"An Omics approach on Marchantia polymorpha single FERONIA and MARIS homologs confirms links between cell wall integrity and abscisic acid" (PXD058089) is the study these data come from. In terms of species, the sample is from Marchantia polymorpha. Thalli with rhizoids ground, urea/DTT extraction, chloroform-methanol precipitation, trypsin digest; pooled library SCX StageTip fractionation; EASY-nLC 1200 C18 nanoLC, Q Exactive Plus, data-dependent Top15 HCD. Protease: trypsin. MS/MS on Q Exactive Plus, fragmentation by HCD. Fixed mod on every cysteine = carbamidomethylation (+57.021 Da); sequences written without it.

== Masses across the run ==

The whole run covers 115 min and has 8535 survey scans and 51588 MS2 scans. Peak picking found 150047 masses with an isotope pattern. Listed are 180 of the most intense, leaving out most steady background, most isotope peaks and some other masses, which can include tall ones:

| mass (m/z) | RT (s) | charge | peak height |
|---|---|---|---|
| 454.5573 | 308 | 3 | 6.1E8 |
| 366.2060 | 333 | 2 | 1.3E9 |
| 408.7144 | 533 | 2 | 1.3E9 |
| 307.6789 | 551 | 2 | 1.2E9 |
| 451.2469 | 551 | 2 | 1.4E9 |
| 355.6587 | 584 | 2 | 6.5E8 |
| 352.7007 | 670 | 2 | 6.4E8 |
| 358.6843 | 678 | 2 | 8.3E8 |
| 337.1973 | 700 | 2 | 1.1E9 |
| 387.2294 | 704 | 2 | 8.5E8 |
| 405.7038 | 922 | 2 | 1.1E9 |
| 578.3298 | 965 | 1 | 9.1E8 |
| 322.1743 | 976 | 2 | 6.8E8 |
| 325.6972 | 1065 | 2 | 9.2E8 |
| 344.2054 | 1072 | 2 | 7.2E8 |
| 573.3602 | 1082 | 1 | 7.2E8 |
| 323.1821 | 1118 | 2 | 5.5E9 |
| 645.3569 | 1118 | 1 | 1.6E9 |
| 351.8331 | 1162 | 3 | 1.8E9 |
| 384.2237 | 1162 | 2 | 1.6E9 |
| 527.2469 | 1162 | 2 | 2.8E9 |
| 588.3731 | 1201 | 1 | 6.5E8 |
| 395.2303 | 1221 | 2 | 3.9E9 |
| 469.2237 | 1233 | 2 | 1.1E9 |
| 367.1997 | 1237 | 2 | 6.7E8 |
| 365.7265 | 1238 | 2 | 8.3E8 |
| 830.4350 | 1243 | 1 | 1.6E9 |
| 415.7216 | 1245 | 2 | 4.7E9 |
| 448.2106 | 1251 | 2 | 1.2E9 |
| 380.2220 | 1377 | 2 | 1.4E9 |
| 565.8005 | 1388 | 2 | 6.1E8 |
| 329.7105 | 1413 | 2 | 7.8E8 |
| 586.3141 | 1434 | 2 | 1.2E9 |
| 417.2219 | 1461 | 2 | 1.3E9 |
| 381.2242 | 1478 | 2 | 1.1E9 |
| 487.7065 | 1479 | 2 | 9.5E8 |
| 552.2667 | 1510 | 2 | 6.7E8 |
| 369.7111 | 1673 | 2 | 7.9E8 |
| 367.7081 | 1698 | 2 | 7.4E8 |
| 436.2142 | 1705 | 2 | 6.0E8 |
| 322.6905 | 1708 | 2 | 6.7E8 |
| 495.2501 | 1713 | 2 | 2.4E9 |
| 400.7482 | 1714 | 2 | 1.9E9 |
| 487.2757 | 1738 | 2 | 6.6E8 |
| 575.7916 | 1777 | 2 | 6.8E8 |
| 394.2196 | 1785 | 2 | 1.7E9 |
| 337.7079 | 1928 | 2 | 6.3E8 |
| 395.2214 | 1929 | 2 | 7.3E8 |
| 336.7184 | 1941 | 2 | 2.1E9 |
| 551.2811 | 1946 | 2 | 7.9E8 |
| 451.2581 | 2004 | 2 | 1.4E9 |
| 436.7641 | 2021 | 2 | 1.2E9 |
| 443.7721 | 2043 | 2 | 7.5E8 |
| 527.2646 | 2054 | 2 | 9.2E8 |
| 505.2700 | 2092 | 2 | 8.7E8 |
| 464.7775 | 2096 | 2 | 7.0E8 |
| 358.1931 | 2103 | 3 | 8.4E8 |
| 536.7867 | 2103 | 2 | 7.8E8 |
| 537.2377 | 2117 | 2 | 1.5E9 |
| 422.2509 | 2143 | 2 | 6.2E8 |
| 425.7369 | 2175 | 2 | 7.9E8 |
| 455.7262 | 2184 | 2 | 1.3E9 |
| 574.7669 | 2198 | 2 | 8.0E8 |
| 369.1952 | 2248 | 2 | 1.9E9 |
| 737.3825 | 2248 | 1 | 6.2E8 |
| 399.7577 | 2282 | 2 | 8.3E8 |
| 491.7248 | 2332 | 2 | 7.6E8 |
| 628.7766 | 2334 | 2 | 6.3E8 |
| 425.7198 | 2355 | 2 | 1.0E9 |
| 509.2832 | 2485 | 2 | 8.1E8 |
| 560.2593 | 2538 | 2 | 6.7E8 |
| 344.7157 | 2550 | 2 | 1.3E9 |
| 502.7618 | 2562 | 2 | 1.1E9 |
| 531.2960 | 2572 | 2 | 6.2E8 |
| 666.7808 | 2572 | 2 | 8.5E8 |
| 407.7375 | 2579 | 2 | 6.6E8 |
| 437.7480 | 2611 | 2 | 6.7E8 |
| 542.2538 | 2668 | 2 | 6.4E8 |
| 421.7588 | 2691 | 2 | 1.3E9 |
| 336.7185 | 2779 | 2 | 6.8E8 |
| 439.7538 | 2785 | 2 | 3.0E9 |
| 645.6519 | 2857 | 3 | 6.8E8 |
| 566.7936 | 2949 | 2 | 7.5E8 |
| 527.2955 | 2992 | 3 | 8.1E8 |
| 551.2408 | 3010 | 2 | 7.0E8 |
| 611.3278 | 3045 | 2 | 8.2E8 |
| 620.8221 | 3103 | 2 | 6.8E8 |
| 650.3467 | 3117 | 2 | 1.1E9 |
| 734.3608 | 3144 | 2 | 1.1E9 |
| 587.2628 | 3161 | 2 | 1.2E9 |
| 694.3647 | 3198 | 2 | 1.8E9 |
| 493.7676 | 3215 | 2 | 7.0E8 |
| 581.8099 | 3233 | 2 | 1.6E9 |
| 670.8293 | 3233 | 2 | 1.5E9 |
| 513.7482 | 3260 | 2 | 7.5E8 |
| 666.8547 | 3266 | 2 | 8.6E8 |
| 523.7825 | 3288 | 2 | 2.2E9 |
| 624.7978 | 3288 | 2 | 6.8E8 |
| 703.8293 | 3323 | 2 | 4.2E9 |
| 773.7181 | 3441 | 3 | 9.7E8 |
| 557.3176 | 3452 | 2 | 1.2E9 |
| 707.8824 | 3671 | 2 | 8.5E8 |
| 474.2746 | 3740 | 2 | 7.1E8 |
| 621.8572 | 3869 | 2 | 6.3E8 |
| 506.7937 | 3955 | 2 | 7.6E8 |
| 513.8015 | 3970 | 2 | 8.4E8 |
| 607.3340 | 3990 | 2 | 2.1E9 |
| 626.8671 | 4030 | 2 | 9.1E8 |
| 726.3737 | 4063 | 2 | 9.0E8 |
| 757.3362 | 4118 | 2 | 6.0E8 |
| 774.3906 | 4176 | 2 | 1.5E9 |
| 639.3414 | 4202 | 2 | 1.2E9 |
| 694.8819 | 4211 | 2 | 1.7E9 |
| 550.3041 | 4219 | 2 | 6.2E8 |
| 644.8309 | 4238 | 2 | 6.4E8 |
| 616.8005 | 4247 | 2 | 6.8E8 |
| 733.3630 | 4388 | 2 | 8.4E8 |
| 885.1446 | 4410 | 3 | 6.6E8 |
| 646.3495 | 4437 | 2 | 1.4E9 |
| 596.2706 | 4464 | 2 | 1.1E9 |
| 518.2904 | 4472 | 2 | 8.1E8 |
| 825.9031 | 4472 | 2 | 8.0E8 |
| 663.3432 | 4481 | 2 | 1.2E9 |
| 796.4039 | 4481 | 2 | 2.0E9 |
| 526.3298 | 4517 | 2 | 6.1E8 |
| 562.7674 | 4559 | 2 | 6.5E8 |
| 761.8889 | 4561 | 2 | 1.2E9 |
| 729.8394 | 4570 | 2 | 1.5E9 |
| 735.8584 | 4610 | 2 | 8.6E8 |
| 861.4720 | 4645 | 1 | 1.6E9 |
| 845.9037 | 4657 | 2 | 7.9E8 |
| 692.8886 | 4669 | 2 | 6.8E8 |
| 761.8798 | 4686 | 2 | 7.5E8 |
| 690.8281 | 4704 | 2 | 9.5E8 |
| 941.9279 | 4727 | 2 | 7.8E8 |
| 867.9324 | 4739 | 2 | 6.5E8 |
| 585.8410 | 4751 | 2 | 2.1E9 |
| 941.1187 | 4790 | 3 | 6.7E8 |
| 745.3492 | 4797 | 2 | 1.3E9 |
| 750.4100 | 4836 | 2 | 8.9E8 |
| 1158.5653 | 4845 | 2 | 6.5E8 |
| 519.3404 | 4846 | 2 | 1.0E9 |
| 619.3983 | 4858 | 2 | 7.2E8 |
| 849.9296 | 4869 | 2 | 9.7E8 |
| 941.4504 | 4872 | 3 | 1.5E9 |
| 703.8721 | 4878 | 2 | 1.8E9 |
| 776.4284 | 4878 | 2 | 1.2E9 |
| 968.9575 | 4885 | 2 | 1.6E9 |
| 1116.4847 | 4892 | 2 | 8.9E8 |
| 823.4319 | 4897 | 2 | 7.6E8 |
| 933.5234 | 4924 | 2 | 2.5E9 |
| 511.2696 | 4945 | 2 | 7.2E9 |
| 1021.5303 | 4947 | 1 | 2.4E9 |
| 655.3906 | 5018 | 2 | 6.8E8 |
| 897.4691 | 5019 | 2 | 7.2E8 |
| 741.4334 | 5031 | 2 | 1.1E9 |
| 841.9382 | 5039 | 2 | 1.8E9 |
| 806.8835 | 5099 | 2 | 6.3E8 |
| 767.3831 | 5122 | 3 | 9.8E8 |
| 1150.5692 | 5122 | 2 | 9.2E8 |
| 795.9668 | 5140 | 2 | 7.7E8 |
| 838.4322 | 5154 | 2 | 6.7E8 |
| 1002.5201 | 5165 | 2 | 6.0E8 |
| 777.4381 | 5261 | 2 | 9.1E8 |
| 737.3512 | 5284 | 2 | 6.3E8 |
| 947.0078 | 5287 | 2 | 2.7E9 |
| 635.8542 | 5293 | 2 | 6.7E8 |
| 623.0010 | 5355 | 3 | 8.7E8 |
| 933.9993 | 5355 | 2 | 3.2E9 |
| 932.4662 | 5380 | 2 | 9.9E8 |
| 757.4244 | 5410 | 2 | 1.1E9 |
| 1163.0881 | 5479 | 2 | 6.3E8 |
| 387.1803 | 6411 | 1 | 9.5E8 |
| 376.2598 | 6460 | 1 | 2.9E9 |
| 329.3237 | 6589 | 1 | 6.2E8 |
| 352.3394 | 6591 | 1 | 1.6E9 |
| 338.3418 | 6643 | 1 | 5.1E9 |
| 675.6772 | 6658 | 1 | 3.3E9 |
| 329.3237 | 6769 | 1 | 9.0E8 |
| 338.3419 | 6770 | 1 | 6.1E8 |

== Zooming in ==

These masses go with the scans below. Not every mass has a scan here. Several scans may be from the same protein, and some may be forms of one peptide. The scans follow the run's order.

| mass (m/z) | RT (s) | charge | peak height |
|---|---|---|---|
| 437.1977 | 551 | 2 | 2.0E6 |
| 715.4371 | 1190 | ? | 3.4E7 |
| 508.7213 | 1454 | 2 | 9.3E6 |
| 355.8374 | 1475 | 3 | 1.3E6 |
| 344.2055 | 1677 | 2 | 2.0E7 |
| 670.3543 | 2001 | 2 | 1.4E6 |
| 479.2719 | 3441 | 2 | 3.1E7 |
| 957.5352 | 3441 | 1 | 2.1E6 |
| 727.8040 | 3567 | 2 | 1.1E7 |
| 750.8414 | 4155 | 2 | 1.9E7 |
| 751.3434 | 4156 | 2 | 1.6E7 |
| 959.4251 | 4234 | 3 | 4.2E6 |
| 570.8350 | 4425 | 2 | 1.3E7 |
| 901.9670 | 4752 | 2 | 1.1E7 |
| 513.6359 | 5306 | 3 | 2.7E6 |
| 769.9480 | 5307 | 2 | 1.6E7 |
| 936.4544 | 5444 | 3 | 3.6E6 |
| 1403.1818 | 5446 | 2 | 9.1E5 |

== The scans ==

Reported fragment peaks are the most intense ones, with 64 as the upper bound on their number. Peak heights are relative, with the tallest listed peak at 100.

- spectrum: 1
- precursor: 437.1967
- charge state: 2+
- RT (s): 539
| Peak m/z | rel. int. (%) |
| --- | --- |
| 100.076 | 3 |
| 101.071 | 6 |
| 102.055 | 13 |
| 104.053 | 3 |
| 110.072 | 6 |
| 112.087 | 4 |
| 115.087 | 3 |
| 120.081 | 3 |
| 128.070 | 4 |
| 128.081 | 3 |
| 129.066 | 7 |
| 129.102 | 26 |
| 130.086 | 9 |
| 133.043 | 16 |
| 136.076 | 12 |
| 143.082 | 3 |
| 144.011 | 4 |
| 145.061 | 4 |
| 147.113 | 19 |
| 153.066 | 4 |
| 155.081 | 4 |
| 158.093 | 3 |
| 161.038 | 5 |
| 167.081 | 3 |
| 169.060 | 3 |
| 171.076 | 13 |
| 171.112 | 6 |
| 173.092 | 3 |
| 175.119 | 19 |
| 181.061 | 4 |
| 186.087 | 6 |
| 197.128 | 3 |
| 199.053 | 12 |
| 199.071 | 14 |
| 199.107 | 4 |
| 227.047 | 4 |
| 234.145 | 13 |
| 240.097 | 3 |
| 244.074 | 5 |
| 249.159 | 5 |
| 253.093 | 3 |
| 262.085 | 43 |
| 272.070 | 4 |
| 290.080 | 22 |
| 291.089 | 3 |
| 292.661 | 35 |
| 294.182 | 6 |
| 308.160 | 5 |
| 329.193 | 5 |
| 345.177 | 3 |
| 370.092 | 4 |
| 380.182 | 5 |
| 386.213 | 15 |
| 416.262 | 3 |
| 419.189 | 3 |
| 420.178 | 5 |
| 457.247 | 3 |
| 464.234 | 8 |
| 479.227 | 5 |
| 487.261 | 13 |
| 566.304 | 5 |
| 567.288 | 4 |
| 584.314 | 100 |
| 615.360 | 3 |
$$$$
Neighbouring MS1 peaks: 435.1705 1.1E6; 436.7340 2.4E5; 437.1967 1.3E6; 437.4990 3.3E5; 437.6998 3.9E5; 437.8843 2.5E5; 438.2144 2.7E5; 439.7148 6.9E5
Interpretation: CEPTGPGR, 0.99
Protein: Uncharacterized protein (AXG93_698s1190, A0A176VEX3)
Peaks accounted for: 102.06 is imm(E), 112.09 is imm(R-NH3), 133.04 is a1, 155.08 is int(GP), 158.09 is y1-NH3, 171.11 is int(PT-CO), 175.12 is y1, 199.11 is int(PT), 262.09 is a2, 272.07 is b2-H2O, 290.08 is b2, 292.66 is y6++, 329.19 is y3, 386.21 is y4, 487.26 is y5, 566.30 is y6-H2O, 567.29 is y6-NH3, 584.31 is y6

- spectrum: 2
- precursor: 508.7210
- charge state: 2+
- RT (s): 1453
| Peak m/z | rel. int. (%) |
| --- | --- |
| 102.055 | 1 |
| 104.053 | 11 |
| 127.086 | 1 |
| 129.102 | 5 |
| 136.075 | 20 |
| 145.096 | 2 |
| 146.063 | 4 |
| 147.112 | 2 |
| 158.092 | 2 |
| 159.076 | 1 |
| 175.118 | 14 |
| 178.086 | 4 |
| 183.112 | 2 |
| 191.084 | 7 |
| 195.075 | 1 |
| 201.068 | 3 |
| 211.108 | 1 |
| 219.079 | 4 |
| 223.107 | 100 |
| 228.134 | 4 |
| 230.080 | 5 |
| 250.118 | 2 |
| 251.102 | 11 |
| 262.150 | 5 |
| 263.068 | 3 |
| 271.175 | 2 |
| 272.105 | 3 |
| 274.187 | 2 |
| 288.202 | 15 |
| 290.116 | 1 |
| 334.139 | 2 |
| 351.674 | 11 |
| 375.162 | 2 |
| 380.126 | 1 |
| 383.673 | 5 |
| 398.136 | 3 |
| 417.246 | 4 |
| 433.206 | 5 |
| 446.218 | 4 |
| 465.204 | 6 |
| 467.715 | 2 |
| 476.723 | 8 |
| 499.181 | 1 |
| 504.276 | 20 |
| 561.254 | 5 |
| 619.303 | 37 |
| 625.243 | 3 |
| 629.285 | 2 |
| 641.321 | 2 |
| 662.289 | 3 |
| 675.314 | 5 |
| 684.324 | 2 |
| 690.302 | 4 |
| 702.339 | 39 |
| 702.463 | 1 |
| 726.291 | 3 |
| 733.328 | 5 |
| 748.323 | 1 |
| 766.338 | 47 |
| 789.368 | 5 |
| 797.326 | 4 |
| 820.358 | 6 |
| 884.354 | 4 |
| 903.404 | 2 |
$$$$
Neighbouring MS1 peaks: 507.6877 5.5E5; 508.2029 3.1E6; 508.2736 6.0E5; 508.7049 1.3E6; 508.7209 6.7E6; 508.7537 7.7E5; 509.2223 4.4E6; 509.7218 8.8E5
Interpretation: SYM[+15.9949]DSEIR, 0.99
Protein: Uncharacterized protein (AXG93_698s1190, A0A176VEX3)
Peaks accounted for: 102.06 is imm(E), 104.05 is imm(M), 136.08 is imm(Y), 158.09 is y1-NH3, 175.12 is y1, 223.11 is a2, 251.10 is b2, 263.07 is int(M[+15.9949]D), 271.18 is y2-NH3, 288.20 is y2, 334.14 is b3-CH4SO, 351.67 is y6-CH4SO++, 375.16 is y6-NH3++, 380.13 is b3-H2O, 383.67 is y6++, 398.14 is b3, 417.25 is y3, 433.21 is y7-CH4SO++, 465.20 is y7++, 476.72 is parent-CH4SO++, 504.28 is y4, 619.30 is y5, 702.34 is y6-CH4SO, 748.32 is y6-H2O, 766.34 is y6
Apparently also in the isolation window: MSATDGMM[+15.9949]R (2+, m/z 508.20): 219.08 is b2, 290.12 is b3, 625.24 is y5, 726.29 is y6, 797.33 is y7, 884.35 is y8

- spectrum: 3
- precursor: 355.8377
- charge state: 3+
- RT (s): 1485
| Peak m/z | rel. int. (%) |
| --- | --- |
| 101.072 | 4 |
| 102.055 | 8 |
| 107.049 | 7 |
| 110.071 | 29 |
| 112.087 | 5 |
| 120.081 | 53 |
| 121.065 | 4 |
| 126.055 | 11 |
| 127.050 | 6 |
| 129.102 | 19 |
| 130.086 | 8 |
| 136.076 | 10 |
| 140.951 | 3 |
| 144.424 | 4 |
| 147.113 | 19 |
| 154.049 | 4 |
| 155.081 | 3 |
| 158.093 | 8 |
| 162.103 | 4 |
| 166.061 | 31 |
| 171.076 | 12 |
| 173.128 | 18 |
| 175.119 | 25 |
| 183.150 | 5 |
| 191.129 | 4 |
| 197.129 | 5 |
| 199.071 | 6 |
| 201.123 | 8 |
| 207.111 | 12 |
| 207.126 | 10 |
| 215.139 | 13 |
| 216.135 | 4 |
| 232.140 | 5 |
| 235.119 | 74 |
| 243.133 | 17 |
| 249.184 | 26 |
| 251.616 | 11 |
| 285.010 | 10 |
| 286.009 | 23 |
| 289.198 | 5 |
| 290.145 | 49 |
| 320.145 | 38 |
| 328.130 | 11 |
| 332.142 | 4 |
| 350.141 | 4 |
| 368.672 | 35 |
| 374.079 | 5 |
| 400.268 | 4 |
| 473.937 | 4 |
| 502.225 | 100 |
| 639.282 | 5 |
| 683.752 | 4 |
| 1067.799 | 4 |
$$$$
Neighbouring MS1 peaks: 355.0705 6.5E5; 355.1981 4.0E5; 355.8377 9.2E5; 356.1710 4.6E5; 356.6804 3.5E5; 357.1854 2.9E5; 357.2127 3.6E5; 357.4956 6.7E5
Interpretation: ESLPHPDDR, 0.99
Protein: Uncharacterized protein (AXG93_698s1190, A0A176VEX3)
Peaks accounted for: 102.06 is a1, 110.07 is imm(H), 112.09 is imm(R-NH3), 158.09 is y1-NH3, 175.12 is y1, 199.07 is b2-H2O, 251.62 is y4++, 290.15 is y2, 320.15 is y5++, 368.67 is y6++, 502.23 is y4, 639.28 is y5

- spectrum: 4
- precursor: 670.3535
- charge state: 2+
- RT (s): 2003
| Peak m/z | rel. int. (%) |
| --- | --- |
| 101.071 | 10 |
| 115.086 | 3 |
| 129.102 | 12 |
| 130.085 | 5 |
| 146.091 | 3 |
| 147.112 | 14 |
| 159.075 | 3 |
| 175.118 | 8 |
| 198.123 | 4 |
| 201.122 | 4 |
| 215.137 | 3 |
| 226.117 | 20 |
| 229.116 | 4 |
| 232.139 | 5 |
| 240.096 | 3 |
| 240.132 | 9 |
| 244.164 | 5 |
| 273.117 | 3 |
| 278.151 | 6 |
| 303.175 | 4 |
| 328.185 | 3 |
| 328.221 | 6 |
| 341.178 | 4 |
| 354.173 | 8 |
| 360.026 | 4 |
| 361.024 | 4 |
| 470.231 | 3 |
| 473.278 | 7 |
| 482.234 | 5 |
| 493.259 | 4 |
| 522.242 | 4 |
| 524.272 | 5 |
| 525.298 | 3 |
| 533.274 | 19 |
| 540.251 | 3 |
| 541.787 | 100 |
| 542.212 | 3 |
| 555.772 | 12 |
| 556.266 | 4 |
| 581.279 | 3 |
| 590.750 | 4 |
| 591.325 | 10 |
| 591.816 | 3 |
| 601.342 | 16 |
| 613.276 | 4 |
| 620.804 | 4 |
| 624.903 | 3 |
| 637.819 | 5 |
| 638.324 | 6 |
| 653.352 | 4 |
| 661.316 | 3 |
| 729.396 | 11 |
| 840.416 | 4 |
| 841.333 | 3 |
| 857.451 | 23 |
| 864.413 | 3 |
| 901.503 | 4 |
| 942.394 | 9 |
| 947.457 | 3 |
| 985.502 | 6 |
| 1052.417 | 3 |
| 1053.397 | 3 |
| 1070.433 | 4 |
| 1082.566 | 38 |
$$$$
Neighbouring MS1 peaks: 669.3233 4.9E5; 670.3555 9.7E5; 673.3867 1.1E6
Interpretation: ASVPQQQGAGLAGR, 0.90
Protein: Uncharacterized protein (AXG93_2396s1060, A0A176VFQ3)
Peaks accounted for: 101.07 is imm(Q), 159.08 is b2, 175.12 is y1, 198.12 is int(PQ-CO), 226.12 is int(PQ), 232.14 is y2, 240.13 is b3-H2O, 303.18 is y3, 354.17 is int(PQQ), 473.28 is y5, 482.23 is int(PQQQ), 493.26 is y10++, 533.27 is y11-NH3++, 541.79 is y11++, 591.33 is y12++, 601.34 is y7, 729.40 is y8, 840.42 is y9-NH3, 857.45 is y9, 985.50 is y10, 1082.57 is y11

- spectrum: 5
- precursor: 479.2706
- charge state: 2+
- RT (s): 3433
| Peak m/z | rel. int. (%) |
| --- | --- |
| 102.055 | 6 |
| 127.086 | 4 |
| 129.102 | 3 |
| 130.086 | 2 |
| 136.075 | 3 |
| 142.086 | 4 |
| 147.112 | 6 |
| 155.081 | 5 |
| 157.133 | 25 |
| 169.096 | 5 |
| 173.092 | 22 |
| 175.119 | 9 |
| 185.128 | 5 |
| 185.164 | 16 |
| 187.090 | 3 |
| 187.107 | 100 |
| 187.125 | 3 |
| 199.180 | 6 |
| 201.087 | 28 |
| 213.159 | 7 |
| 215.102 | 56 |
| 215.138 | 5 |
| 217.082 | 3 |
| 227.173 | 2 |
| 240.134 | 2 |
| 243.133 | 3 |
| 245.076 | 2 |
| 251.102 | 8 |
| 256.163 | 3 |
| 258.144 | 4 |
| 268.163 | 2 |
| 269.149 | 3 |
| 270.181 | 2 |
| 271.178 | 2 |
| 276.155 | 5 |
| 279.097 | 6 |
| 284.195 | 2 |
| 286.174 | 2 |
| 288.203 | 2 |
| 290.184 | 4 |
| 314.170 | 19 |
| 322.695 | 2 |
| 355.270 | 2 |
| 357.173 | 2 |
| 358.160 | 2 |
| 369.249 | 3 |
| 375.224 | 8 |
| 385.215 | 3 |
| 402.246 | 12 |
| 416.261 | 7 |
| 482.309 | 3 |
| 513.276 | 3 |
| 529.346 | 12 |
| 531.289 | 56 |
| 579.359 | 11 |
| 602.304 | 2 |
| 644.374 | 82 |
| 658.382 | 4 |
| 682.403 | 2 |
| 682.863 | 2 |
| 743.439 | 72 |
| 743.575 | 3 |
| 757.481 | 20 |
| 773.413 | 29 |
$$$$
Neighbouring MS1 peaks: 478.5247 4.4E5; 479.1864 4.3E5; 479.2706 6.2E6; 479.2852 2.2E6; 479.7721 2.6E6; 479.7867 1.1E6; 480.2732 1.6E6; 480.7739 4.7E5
Interpretation: DVVIENLR, 0.99
Protein: Uncharacterized protein (AXG93_698s1190, A0A176VEX3)
Peaks accounted for: 102.06 is imm(E), 175.12 is y1, 185.16 is int(VI-CO), 187.11 is a2, 213.16 is int(VI), 215.10 is b2, 215.14 is int(IE-CO), 243.13 is int(IE), 271.18 is y2-NH3, 286.17 is a3, 288.20 is y2, 314.17 is b3, 322.70 is y5++, 385.22 is y3-NH3, 402.25 is y3, 513.28 is y4-H2O, 531.29 is y4, 644.37 is y5, 743.44 is y6

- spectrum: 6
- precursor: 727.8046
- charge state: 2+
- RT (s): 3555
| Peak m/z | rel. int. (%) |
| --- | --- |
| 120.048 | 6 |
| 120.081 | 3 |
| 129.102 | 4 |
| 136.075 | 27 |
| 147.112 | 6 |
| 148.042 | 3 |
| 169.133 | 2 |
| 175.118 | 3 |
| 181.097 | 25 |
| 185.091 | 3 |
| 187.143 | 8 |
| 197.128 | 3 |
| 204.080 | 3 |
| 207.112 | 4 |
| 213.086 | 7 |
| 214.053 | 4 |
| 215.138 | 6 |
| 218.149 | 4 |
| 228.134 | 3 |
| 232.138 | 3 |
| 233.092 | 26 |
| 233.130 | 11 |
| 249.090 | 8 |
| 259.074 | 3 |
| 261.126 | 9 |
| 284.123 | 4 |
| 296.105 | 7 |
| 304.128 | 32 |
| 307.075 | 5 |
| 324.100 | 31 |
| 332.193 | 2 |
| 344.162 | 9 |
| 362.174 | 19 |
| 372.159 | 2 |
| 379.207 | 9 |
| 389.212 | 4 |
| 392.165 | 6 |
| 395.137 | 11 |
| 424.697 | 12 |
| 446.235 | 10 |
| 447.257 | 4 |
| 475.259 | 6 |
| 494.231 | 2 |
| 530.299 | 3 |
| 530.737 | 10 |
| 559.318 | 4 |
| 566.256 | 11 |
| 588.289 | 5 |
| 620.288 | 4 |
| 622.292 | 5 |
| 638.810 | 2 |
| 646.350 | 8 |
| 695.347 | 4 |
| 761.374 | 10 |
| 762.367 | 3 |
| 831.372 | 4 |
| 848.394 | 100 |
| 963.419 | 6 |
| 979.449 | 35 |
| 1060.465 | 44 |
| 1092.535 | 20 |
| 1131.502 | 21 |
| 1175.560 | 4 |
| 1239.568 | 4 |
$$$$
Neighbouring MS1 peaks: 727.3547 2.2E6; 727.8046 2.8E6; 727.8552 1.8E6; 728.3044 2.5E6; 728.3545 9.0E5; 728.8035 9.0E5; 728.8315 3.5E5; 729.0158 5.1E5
Interpretation: YCAPDPEQDFGR, 0.99
Protein: Uncharacterized protein (AXG93_698s1190, A0A176VEX3)
Peaks accounted for: 120.08 is imm(F), 136.08 is imm(Y), 175.12 is y1, 185.09 is int(PD-CO), 213.09 is int(PD), 232.14 is y2, 284.12 is int(APD), 296.11 is a2, 324.10 is b2, 379.21 is y3, 395.14 is b3, 424.70 is y7++, 494.23 is y4, 530.74 is y9++, 566.26 is y10++, 622.29 is y5, 848.39 is y7, 963.42 is y8, 1060.47 is y9, 1131.50 is y10
Apparently also in the isolation window: LTM[+15.9949]LMSDSLGGNAK (2+, m/z 727.35): 147.11 is y1, 215.14 is b2, 218.15 is y2, 332.19 is y3, 362.17 is b3, 389.21 is y4, 446.24 is y5, 475.26 is b4, 559.32 is y6, 646.35 is y7, 761.37 is y8, 979.45 is y10, 1092.54 is y11, 1239.57 is y12

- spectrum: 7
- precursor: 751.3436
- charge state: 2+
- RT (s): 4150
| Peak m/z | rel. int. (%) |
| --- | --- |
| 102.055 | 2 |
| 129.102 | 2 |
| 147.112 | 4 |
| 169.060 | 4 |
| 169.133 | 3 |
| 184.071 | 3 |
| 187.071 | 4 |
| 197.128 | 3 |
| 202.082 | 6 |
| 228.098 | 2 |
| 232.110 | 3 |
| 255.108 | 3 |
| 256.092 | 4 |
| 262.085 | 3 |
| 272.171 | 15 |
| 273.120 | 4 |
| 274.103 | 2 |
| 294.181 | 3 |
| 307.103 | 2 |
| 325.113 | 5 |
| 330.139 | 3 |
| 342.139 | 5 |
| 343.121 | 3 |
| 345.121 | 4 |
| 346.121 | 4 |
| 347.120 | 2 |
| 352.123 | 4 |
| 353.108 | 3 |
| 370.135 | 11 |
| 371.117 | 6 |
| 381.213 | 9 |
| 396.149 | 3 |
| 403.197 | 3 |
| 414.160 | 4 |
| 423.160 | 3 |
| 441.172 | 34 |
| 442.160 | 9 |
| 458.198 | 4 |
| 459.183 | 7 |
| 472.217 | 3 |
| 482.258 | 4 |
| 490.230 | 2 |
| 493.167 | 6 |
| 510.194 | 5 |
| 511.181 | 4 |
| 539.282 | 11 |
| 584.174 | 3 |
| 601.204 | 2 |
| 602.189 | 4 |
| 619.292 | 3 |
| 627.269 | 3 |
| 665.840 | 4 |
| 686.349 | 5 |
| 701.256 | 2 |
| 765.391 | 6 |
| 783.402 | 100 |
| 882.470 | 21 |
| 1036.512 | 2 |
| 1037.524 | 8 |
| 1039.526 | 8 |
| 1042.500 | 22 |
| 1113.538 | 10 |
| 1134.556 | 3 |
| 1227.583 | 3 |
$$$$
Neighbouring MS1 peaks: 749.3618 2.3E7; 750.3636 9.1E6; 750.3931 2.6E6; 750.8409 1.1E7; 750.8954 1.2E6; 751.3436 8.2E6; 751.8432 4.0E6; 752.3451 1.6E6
Interpretation: EGSNACVPFGTSFK via the M+1 peak, 0.99
Protein: Uncharacterized protein (AXG93_698s1190, A0A176VEX3)
Peaks accounted for: 102.06 is a1, 129.10 is y1-H2O, 147.11 is y1, 169.06 is b2-H2O, 169.13 is int(VP-CO), 184.07 is int(SN-H2O), 187.07 is b2, 197.13 is int(VP), 202.08 is int(SN), 255.11 is int(SNA-H2O), 256.09 is b3-H2O, 273.12 is int(SNA), 274.10 is b3, 294.18 is y2, 330.14 is int(GSNA), 370.14 is b4-H2O, 371.12 is b4-NH3, 381.21 is y3, 403.20 is int(PFGT), 441.17 is b5-H2O, 442.16 is b5-NH3, 459.18 is b5, 482.26 is y4, 490.23 is int(PFGTS), 539.28 is y5, 601.20 is b6-H2O, 602.19 is b6-NH3, 686.35 is y6, 701.26 is b7-NH3, 765.39 is y7-H2O, 783.40 is y7, 882.47 is y8, 1042.50 is y9, 1113.54 is y10, 1227.58 is y11

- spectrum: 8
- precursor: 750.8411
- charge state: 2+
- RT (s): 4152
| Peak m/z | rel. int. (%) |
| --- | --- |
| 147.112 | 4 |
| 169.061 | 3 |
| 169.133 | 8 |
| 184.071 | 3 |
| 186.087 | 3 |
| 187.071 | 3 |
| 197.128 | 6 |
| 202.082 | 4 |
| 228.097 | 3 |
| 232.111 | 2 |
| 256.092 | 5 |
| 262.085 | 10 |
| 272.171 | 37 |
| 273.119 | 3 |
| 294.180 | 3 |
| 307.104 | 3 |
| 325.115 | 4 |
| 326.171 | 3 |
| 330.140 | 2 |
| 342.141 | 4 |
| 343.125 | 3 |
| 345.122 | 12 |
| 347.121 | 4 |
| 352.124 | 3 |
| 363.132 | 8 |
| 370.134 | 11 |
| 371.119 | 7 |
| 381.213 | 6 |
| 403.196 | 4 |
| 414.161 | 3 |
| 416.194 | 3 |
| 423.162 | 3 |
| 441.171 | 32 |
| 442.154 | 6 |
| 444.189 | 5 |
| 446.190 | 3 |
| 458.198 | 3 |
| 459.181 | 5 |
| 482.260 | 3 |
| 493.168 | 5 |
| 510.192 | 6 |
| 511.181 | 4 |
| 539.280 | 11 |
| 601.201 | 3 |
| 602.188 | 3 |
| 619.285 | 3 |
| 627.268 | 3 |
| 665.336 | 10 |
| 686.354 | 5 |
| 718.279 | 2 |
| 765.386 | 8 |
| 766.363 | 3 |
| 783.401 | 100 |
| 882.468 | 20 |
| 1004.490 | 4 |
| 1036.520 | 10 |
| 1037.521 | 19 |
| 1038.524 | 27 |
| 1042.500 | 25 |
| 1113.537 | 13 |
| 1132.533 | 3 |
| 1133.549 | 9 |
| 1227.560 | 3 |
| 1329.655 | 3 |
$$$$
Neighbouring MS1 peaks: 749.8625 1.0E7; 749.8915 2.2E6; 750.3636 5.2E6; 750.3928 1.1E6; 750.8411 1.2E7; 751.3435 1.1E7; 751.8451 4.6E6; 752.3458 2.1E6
Interpretation: EGSNACVPFGTSFK, 0.99
Protein: Uncharacterized protein (AXG93_698s1190, A0A176VEX3)
Peaks accounted for: 147.11 is y1, 169.06 is b2-H2O, 169.13 is int(VP-CO), 184.07 is int(SN-H2O), 186.09 is int(NA), 187.07 is b2, 197.13 is int(VP), 202.08 is int(SN), 256.09 is b3-H2O, 273.12 is int(SNA), 294.18 is y2, 330.14 is int(GSNA), 370.13 is b4-H2O, 371.12 is b4-NH3, 381.21 is y3, 403.20 is int(PFGT), 441.17 is b5-H2O, 442.15 is b5-NH3, 459.18 is b5, 482.26 is y4, 539.28 is y5, 601.20 is b6-H2O, 602.19 is b6-NH3, 686.35 is y6, 718.28 is b7, 765.39 is y7-H2O, 783.40 is y7, 882.47 is y8, 1042.50 is y9, 1113.54 is y10

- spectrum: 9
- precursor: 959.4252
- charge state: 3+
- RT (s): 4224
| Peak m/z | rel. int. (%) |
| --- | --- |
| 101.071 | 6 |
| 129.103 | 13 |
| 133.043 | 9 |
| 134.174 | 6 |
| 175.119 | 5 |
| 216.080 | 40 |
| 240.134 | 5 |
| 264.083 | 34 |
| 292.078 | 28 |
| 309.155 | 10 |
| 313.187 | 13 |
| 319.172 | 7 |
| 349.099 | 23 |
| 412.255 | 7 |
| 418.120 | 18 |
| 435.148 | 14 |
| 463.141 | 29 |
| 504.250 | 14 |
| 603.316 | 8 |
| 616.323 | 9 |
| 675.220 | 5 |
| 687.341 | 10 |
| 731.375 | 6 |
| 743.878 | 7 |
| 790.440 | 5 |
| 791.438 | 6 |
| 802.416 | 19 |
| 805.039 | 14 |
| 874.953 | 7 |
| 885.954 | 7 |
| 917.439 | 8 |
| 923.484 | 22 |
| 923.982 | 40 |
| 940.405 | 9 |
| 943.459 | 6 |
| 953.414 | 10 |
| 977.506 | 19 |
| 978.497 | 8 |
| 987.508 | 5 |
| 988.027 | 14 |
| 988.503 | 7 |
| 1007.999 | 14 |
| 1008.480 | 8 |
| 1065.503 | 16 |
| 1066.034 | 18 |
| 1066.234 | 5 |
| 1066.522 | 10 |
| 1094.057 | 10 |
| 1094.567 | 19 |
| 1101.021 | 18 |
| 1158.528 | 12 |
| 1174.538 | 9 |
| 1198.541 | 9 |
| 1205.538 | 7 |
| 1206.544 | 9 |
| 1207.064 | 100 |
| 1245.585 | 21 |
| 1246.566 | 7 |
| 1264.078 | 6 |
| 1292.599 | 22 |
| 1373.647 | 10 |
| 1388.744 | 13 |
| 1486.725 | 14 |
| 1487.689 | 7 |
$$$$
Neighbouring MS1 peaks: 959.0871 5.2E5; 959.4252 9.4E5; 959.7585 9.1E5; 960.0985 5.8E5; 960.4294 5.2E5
Interpretation: CMGNPDADEDNAVLKAEQDAQVGQGSR via the M+1 peak, 0.99
Protein: Uncharacterized protein (AXG93_698s1190, A0A176VEX3)
Peaks accounted for: 101.07 is imm(Q), 133.04 is a1, 175.12 is y1, 264.08 is a2, 292.08 is b2, 319.17 is y3, 349.10 is b3, 435.15 is a4, 463.14 is b4, 504.25 is y5, 603.32 is y6, 675.22 is b6, 687.34 is y13++, 731.38 is y7, 743.88 is y14++, 802.42 is y8, 885.95 is y17++, 917.44 is y9, 943.46 is y18++, 953.41 is parent-NH3+++, 1008.00 is y19++, 1065.50 is y20++, 1101.02 is y21++, 1158.53 is y22++, 1174.54 is y11, 1198.54 is y23-NH3++, 1207.06 is y23++, 1245.59 is y12, 1264.08 is y24++, 1292.60 is y25++

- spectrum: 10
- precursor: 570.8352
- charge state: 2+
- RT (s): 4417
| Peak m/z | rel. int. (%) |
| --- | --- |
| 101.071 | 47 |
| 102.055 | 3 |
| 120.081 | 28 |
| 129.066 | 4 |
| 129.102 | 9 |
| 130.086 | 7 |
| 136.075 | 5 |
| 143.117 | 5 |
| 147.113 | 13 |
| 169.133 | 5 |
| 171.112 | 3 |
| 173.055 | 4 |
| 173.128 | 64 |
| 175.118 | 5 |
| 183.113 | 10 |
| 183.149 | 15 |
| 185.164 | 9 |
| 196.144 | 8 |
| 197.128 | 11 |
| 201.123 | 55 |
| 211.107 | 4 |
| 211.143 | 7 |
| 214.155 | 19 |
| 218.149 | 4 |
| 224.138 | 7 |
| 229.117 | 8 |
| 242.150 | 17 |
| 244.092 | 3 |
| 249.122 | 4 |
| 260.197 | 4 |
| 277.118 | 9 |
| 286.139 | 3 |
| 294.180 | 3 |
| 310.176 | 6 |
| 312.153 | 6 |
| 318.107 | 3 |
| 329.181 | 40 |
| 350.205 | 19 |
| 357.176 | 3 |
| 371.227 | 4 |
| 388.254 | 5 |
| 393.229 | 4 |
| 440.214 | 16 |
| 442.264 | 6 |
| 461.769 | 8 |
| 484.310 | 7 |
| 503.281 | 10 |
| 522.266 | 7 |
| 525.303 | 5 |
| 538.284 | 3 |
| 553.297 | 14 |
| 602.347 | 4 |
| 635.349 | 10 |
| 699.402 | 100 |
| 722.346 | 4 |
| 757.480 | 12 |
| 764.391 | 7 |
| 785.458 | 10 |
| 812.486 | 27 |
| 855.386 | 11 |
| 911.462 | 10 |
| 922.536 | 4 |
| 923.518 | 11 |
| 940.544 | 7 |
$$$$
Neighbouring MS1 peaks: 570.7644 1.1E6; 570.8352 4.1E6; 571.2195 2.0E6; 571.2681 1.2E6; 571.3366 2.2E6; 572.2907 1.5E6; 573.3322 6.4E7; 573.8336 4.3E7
Interpretation: SLQLPVDQIK, 0.99
Protein: Uncharacterized protein (AXG93_698s1190, A0A176VEX3)
Peaks accounted for: 101.07 is imm(Q), 129.10 is y1-H2O, 130.09 is y1-NH3, 147.11 is y1, 169.13 is int(PV-CO), 173.13 is a2, 183.11 is b2-H2O, 183.15 is int(LP-CO), 197.13 is int(PV), 201.12 is b2, 211.14 is int(LP), 214.16 is int(LQ-CO), 242.15 is int(LQ), 244.09 is int(DQ), 260.20 is y2, 312.15 is b3-NH3, 329.18 is b3, 350.21 is y6++, 357.18 is int(DQI), 371.23 is y3-NH3, 388.25 is y3, 440.21 is int(PVDQ), 442.26 is b4, 461.77 is y8-H2O++, 503.28 is y4, 553.30 is int(PVDQI), 602.35 is y5, 699.40 is y6, 812.49 is y7, 922.54 is y8-H2O, 923.52 is y8-NH3, 940.54 is y8

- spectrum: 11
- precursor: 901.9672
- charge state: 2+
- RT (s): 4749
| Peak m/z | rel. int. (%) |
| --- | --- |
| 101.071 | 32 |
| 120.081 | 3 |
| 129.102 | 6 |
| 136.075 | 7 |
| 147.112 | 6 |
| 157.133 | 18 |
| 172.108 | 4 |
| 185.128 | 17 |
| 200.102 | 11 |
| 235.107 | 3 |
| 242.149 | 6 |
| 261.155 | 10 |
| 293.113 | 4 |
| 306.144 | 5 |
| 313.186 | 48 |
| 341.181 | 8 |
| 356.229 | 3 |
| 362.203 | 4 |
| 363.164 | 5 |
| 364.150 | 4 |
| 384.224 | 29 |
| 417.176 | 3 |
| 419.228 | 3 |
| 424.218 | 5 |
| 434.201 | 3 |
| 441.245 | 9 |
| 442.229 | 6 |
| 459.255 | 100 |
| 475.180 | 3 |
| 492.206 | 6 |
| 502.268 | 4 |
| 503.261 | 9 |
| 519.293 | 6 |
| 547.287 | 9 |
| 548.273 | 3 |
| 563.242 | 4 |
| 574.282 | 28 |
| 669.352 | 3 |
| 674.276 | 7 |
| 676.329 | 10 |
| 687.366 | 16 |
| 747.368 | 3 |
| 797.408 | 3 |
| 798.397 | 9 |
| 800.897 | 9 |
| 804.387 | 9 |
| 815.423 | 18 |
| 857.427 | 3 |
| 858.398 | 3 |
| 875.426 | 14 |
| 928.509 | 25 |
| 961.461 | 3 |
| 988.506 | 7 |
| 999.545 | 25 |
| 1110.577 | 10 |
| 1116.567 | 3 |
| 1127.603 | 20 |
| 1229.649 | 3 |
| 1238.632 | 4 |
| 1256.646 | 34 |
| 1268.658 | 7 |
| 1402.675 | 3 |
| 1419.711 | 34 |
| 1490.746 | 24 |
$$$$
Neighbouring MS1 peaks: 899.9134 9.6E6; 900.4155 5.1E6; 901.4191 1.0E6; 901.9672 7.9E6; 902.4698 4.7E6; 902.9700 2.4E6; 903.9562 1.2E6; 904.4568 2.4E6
Interpretation: ALQAYEQALQLDPTNK, 0.99
Protein: Uncharacterized protein (AXG93_3384s1990, A0A176WGI0)
Peaks accounted for: 101.07 is imm(Q), 129.10 is y1-H2O, 136.08 is imm(Y), 147.11 is y1, 157.13 is a2, 172.11 is int(QA-CO), 185.13 is b2, 200.10 is int(QA), 235.11 is int(AY), 242.15 is int(LQ), 261.16 is y2, 293.11 is int(YE), 313.19 is b3, 356.23 is a4, 362.20 is y3, 363.16 is int(QAY), 364.15 is int(AYE), 384.22 is b4, 441.25 is y4-H2O, 442.23 is y4-NH3, 459.26 is y4, 492.21 is int(QAYE), 519.29 is a5, 547.29 is b5, 574.28 is y5, 669.35 is y6-H2O, 676.33 is b6, 687.37 is y6, 797.41 is y7-H2O, 798.40 is y7-NH3, 800.90 is y14-H2O++, 804.39 is b7, 815.42 is y7, 858.40 is b8-NH3, 875.43 is b8, 928.51 is y8, 988.51 is b9, 999.55 is y9, 1110.58 is y10-NH3, 1116.57 is b10, 1127.60 is y10, 1229.65 is b11, 1238.63 is y11-H2O, 1256.65 is y11, 1402.68 is y12-NH3, 1419.71 is y12, 1490.75 is y13

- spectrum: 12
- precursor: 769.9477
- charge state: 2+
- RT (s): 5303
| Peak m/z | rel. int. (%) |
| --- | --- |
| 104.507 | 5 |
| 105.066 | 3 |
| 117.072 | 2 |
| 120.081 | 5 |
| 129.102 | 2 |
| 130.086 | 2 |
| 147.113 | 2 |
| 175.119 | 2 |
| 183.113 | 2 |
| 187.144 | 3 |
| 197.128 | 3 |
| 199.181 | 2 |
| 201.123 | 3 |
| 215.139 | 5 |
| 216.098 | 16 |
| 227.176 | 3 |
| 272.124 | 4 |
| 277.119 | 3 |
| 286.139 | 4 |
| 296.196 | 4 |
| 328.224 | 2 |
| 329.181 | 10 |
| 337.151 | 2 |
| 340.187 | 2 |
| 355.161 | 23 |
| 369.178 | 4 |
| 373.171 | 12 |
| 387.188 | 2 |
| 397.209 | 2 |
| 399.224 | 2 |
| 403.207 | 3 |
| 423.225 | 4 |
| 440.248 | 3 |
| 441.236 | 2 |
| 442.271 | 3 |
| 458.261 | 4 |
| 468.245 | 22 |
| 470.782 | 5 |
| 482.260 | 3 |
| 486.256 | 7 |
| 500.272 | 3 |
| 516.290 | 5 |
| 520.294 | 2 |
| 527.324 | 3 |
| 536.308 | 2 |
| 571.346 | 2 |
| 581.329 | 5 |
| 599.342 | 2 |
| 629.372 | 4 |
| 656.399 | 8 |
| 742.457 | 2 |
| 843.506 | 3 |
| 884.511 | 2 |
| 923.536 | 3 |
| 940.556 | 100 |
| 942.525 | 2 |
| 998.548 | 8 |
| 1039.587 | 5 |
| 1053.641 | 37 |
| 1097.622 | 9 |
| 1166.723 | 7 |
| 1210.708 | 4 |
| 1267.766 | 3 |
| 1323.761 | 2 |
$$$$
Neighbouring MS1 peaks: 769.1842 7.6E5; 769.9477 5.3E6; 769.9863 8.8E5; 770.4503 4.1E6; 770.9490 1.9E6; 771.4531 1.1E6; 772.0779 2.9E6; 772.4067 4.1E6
Interpretation: GDVTILPTLIINNR, 0.99
Protein: Uncharacterized protein (AXG93_698s1190, A0A176VEX3)
Peaks accounted for: 175.12 is y1, 183.11 is int(VT-H2O), 187.14 is int(TI-CO), 197.13 is int(TI-H2O), 199.18 is int(IL-CO), 201.12 is int(VT), 215.14 is int(TI), 227.18 is int(IL), 272.12 is b3, 328.22 is int(TIL), 355.16 is b4-H2O, 373.17 is b4, 403.21 is y3, 458.26 is a5, 468.25 is b5-H2O, 470.78 is y8++, 486.26 is b5, 516.29 is y4, 527.32 is y9++, 571.35 is a6, 581.33 is b6-H2O, 599.34 is b6, 629.37 is y5, 742.46 is y6, 843.51 is y7, 923.54 is y8-NH3, 940.56 is y8, 1053.64 is y9, 1166.72 is y10, 1267.77 is y11

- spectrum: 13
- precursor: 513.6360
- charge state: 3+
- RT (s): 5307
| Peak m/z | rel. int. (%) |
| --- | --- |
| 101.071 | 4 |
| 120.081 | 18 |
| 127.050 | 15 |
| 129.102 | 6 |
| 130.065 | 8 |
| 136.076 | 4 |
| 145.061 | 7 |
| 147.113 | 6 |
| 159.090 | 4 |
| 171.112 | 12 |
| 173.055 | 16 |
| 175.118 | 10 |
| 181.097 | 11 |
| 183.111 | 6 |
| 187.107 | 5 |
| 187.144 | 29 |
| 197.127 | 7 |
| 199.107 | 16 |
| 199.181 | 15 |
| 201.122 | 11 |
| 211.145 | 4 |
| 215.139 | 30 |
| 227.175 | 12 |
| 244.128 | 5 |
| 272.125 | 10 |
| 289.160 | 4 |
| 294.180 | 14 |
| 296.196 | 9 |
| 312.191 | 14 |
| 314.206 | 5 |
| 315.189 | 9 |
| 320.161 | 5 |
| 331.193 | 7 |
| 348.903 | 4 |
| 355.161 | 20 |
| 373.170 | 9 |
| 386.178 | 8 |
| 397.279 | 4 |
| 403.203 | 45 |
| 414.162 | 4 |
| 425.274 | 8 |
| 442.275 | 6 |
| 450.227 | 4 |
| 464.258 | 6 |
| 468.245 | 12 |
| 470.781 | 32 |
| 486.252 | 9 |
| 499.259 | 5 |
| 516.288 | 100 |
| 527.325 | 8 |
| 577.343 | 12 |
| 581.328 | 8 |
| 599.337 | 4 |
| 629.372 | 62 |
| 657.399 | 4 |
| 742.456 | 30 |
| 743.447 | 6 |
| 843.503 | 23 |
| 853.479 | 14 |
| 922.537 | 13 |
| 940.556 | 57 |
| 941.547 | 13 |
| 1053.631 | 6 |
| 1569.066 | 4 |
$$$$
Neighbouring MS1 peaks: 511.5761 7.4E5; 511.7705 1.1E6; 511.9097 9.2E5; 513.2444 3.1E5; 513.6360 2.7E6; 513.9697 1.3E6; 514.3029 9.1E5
Same neutral mass as scan 12, at another charge and at about the same time. The peaks in common include that scan's y4, y5, y6, y7, y8, y8++, y9 and y9++.
Interpretation: GDVTILPTLIINNR, 0.99
Protein: Uncharacterized protein (AXG93_698s1190, A0A176VEX3)
Peaks accounted for: 145.06 is a2, 171.11 is int(PT-CO), 173.06 is b2, 175.12 is y1, 181.10 is int(PT-H2O), 183.11 is int(VT-H2O), 187.14 is int(TI-CO), 197.13 is int(TI-H2O), 199.11 is int(PT), 199.18 is int(IL-CO), 201.12 is int(VT), 211.15 is int(LP), 215.14 is int(TI), 227.18 is int(IL), 244.13 is a3, 272.13 is b3, 289.16 is y2, 294.18 is int(LPT-H2O), 296.20 is int(VTI-H2O), 312.19 is int(LPT), 314.21 is int(VTI), 315.19 is y5++, 355.16 is b4-H2O, 373.17 is b4, 386.18 is y3-NH3, 403.20 is y3, 425.27 is int(TILP), 468.25 is b5-H2O, 470.78 is y8++, 486.25 is b5, 499.26 is y4-NH3, 516.29 is y4, 527.33 is y9++, 581.33 is b6-H2O, 599.34 is b6, 629.37 is y5, 742.46 is y6, 843.50 is y7, 922.54 is y8-H2O, 940.56 is y8, 1053.63 is y9

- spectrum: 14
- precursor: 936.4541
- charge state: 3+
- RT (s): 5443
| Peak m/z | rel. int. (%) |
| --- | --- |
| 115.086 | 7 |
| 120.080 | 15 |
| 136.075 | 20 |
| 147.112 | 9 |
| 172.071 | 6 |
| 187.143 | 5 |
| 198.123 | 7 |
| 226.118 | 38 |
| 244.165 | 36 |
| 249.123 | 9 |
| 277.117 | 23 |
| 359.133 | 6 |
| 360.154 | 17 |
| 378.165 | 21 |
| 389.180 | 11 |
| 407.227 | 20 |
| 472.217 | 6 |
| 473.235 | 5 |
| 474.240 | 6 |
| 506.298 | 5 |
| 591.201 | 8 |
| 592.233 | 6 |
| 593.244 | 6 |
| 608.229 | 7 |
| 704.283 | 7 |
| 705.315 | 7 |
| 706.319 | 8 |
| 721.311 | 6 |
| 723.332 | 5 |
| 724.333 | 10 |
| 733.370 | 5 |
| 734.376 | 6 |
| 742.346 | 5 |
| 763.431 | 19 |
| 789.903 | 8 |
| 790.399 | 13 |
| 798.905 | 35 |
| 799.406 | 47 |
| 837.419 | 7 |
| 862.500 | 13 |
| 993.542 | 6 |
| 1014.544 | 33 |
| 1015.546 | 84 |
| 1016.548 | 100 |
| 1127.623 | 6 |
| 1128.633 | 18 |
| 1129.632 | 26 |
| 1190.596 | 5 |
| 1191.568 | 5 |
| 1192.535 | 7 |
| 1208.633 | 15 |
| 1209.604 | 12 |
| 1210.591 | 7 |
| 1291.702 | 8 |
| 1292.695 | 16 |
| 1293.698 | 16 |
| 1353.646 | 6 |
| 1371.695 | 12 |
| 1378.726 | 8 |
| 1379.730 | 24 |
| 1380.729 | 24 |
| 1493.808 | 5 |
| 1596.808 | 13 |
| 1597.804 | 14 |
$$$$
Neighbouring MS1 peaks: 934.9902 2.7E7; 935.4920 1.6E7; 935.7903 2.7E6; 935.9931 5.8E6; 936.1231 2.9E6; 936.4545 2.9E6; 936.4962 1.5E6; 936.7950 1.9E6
Interpretation: GNYDSAIGN[+0.9840]FGIPQYGGTMVGTVVYPK via the M+1 peak, 0.75; GNYDSAIGNFGIPQYGGTMVGTVVYPK via the M+2 peak, 0.10
The extra dalton could be deamidation or an isotope peak.
Protein: Uncharacterized protein (AXG93_698s1190, A0A176VEX3)
Peaks accounted for, assuming the first: 120.08 is imm(F), 136.08 is imm(Y), 147.11 is y1, 172.07 is b2, 244.17 is y2, 389.18 is int(PQY), 407.23 is y3, 506.30 is y4, 591.20 is b6-NH3, 608.23 is b6, 704.28 is b7-NH3, 721.31 is b7, 763.43 is y7, 789.90 is y15-H2O++, 790.40 is y15-NH3++, 798.91 is y15++, 799.41 is y15++ isotope, 862.50 is y8, 993.54 is y9, 1208.63 is y12, 1371.70 is y13, 1596.81 is y15, 1597.80 is y15 isotope

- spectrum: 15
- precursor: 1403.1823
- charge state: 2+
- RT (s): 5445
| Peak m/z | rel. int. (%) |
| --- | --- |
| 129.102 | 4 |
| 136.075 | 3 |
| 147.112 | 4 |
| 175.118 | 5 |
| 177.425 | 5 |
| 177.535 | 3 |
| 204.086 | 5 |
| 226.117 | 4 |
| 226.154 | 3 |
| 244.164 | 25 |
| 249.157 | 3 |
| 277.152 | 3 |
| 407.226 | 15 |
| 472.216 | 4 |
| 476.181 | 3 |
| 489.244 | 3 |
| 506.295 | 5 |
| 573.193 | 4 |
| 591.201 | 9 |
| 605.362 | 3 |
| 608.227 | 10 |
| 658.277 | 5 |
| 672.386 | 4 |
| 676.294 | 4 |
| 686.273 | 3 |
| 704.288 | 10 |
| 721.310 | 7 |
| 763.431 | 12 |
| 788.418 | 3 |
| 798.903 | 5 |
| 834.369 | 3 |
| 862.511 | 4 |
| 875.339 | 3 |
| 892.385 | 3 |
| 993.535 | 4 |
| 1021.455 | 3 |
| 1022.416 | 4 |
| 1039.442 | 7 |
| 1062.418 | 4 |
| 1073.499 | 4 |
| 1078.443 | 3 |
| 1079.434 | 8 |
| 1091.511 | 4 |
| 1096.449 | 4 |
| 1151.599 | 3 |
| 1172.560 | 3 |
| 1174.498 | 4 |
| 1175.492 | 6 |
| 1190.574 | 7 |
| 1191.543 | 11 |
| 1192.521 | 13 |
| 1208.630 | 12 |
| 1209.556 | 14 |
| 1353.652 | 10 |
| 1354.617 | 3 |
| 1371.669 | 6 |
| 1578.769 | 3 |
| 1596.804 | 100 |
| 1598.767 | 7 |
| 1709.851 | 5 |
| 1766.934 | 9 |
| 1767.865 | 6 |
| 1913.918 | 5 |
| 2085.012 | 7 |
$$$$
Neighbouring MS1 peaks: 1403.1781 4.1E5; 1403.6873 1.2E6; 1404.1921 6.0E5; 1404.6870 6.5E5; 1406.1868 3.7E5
Interpretation: GNYDSAIGNFGIPQYGGTMVGTVVYPK, 0.99
Protein: Uncharacterized protein (AXG93_698s1190, A0A176VEX3)
Peaks accounted for: 129.10 is y1-H2O, 136.08 is imm(Y), 147.11 is y1, 226.12 is int(PQ), 226.15 is y2-H2O, 244.16 is y2, 407.23 is y3, 506.30 is y4, 591.20 is b6-NH3, 605.36 is y5, 608.23 is b6, 704.29 is b7-NH3, 721.31 is b7, 763.43 is y7, 798.90 is y15++, 875.34 is b9-NH3, 892.39 is b9, 993.54 is y9, 1022.42 is b10-NH3, 1039.44 is b10, 1078.44 is b11-H2O, 1079.43 is b11-NH3, 1151.60 is y11, 1191.54 is b12-H2O, 1192.52 is b12-NH3, 1208.63 is y12, 1209.56 is b12, 1596.80 is y15, 2085.01 is y20

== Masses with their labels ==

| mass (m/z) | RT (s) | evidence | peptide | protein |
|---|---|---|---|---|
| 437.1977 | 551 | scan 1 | CEPTGPGR | Uncharacterized protein (A0A176VEX3) |
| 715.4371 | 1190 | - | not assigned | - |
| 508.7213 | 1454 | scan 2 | SYM[+15.9949]DSEIR | Uncharacterized protein (A0A176VEX3) |
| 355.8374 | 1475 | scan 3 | ESLPHPDDR | Uncharacterized protein (A0A176VEX3) |
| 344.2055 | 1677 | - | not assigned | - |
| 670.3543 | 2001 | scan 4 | ASVPQQQGAGLAGR | Uncharacterized protein (A0A176VFQ3) |
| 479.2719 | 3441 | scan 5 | DVVIENLR | Uncharacterized protein (A0A176VEX3) |
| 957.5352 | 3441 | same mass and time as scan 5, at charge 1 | DVVIENLR | Uncharacterized protein (A0A176VEX3) |
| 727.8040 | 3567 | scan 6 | YCAPDPEQDFGR | Uncharacterized protein (A0A176VEX3) |
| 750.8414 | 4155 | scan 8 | EGSNACVPFGTSFK | Uncharacterized protein (A0A176VEX3) |
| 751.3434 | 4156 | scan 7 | EGSNACVPFGTSFK via the M+1 peak | Uncharacterized protein (A0A176VEX3) |
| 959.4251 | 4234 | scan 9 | CMGNPDADEDNAVLKAEQDAQVGQGSR via the M+1 peak | Uncharacterized protein (A0A176VEX3) |
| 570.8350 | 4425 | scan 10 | SLQLPVDQIK | Uncharacterized protein (A0A176VEX3) |
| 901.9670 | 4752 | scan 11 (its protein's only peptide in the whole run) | ALQAYEQALQLDPTNK | Uncharacterized protein (A0A176WGI0) (rests on one peptide) |
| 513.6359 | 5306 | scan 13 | GDVTILPTLIINNR | Uncharacterized protein (A0A176VEX3) |
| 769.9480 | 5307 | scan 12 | GDVTILPTLIINNR | Uncharacterized protein (A0A176VEX3) |
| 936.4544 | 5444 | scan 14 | GNYDSAIGN[+0.9840]FGIPQYGGTMVGTVVYPK via the M+1 peak (uncertain) | Uncharacterized protein (A0A176VEX3) |
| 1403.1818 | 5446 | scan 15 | GNYDSAIGNFGIPQYGGTMVGTVVYPK | Uncharacterized protein (A0A176VEX3) |

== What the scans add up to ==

- Scans 1, 2, 3, 5, 6, 7, 8, 9, 10, 12, 13, 14 and 15: 10 peptides of Uncharacterized protein (AXG93_698s1190, A0A176VEX3). These scans cover residues 100-140, 237-245, 316-327, 333-340, 386-395, 397-437, 520-527 and 657-664 of its 687 residues.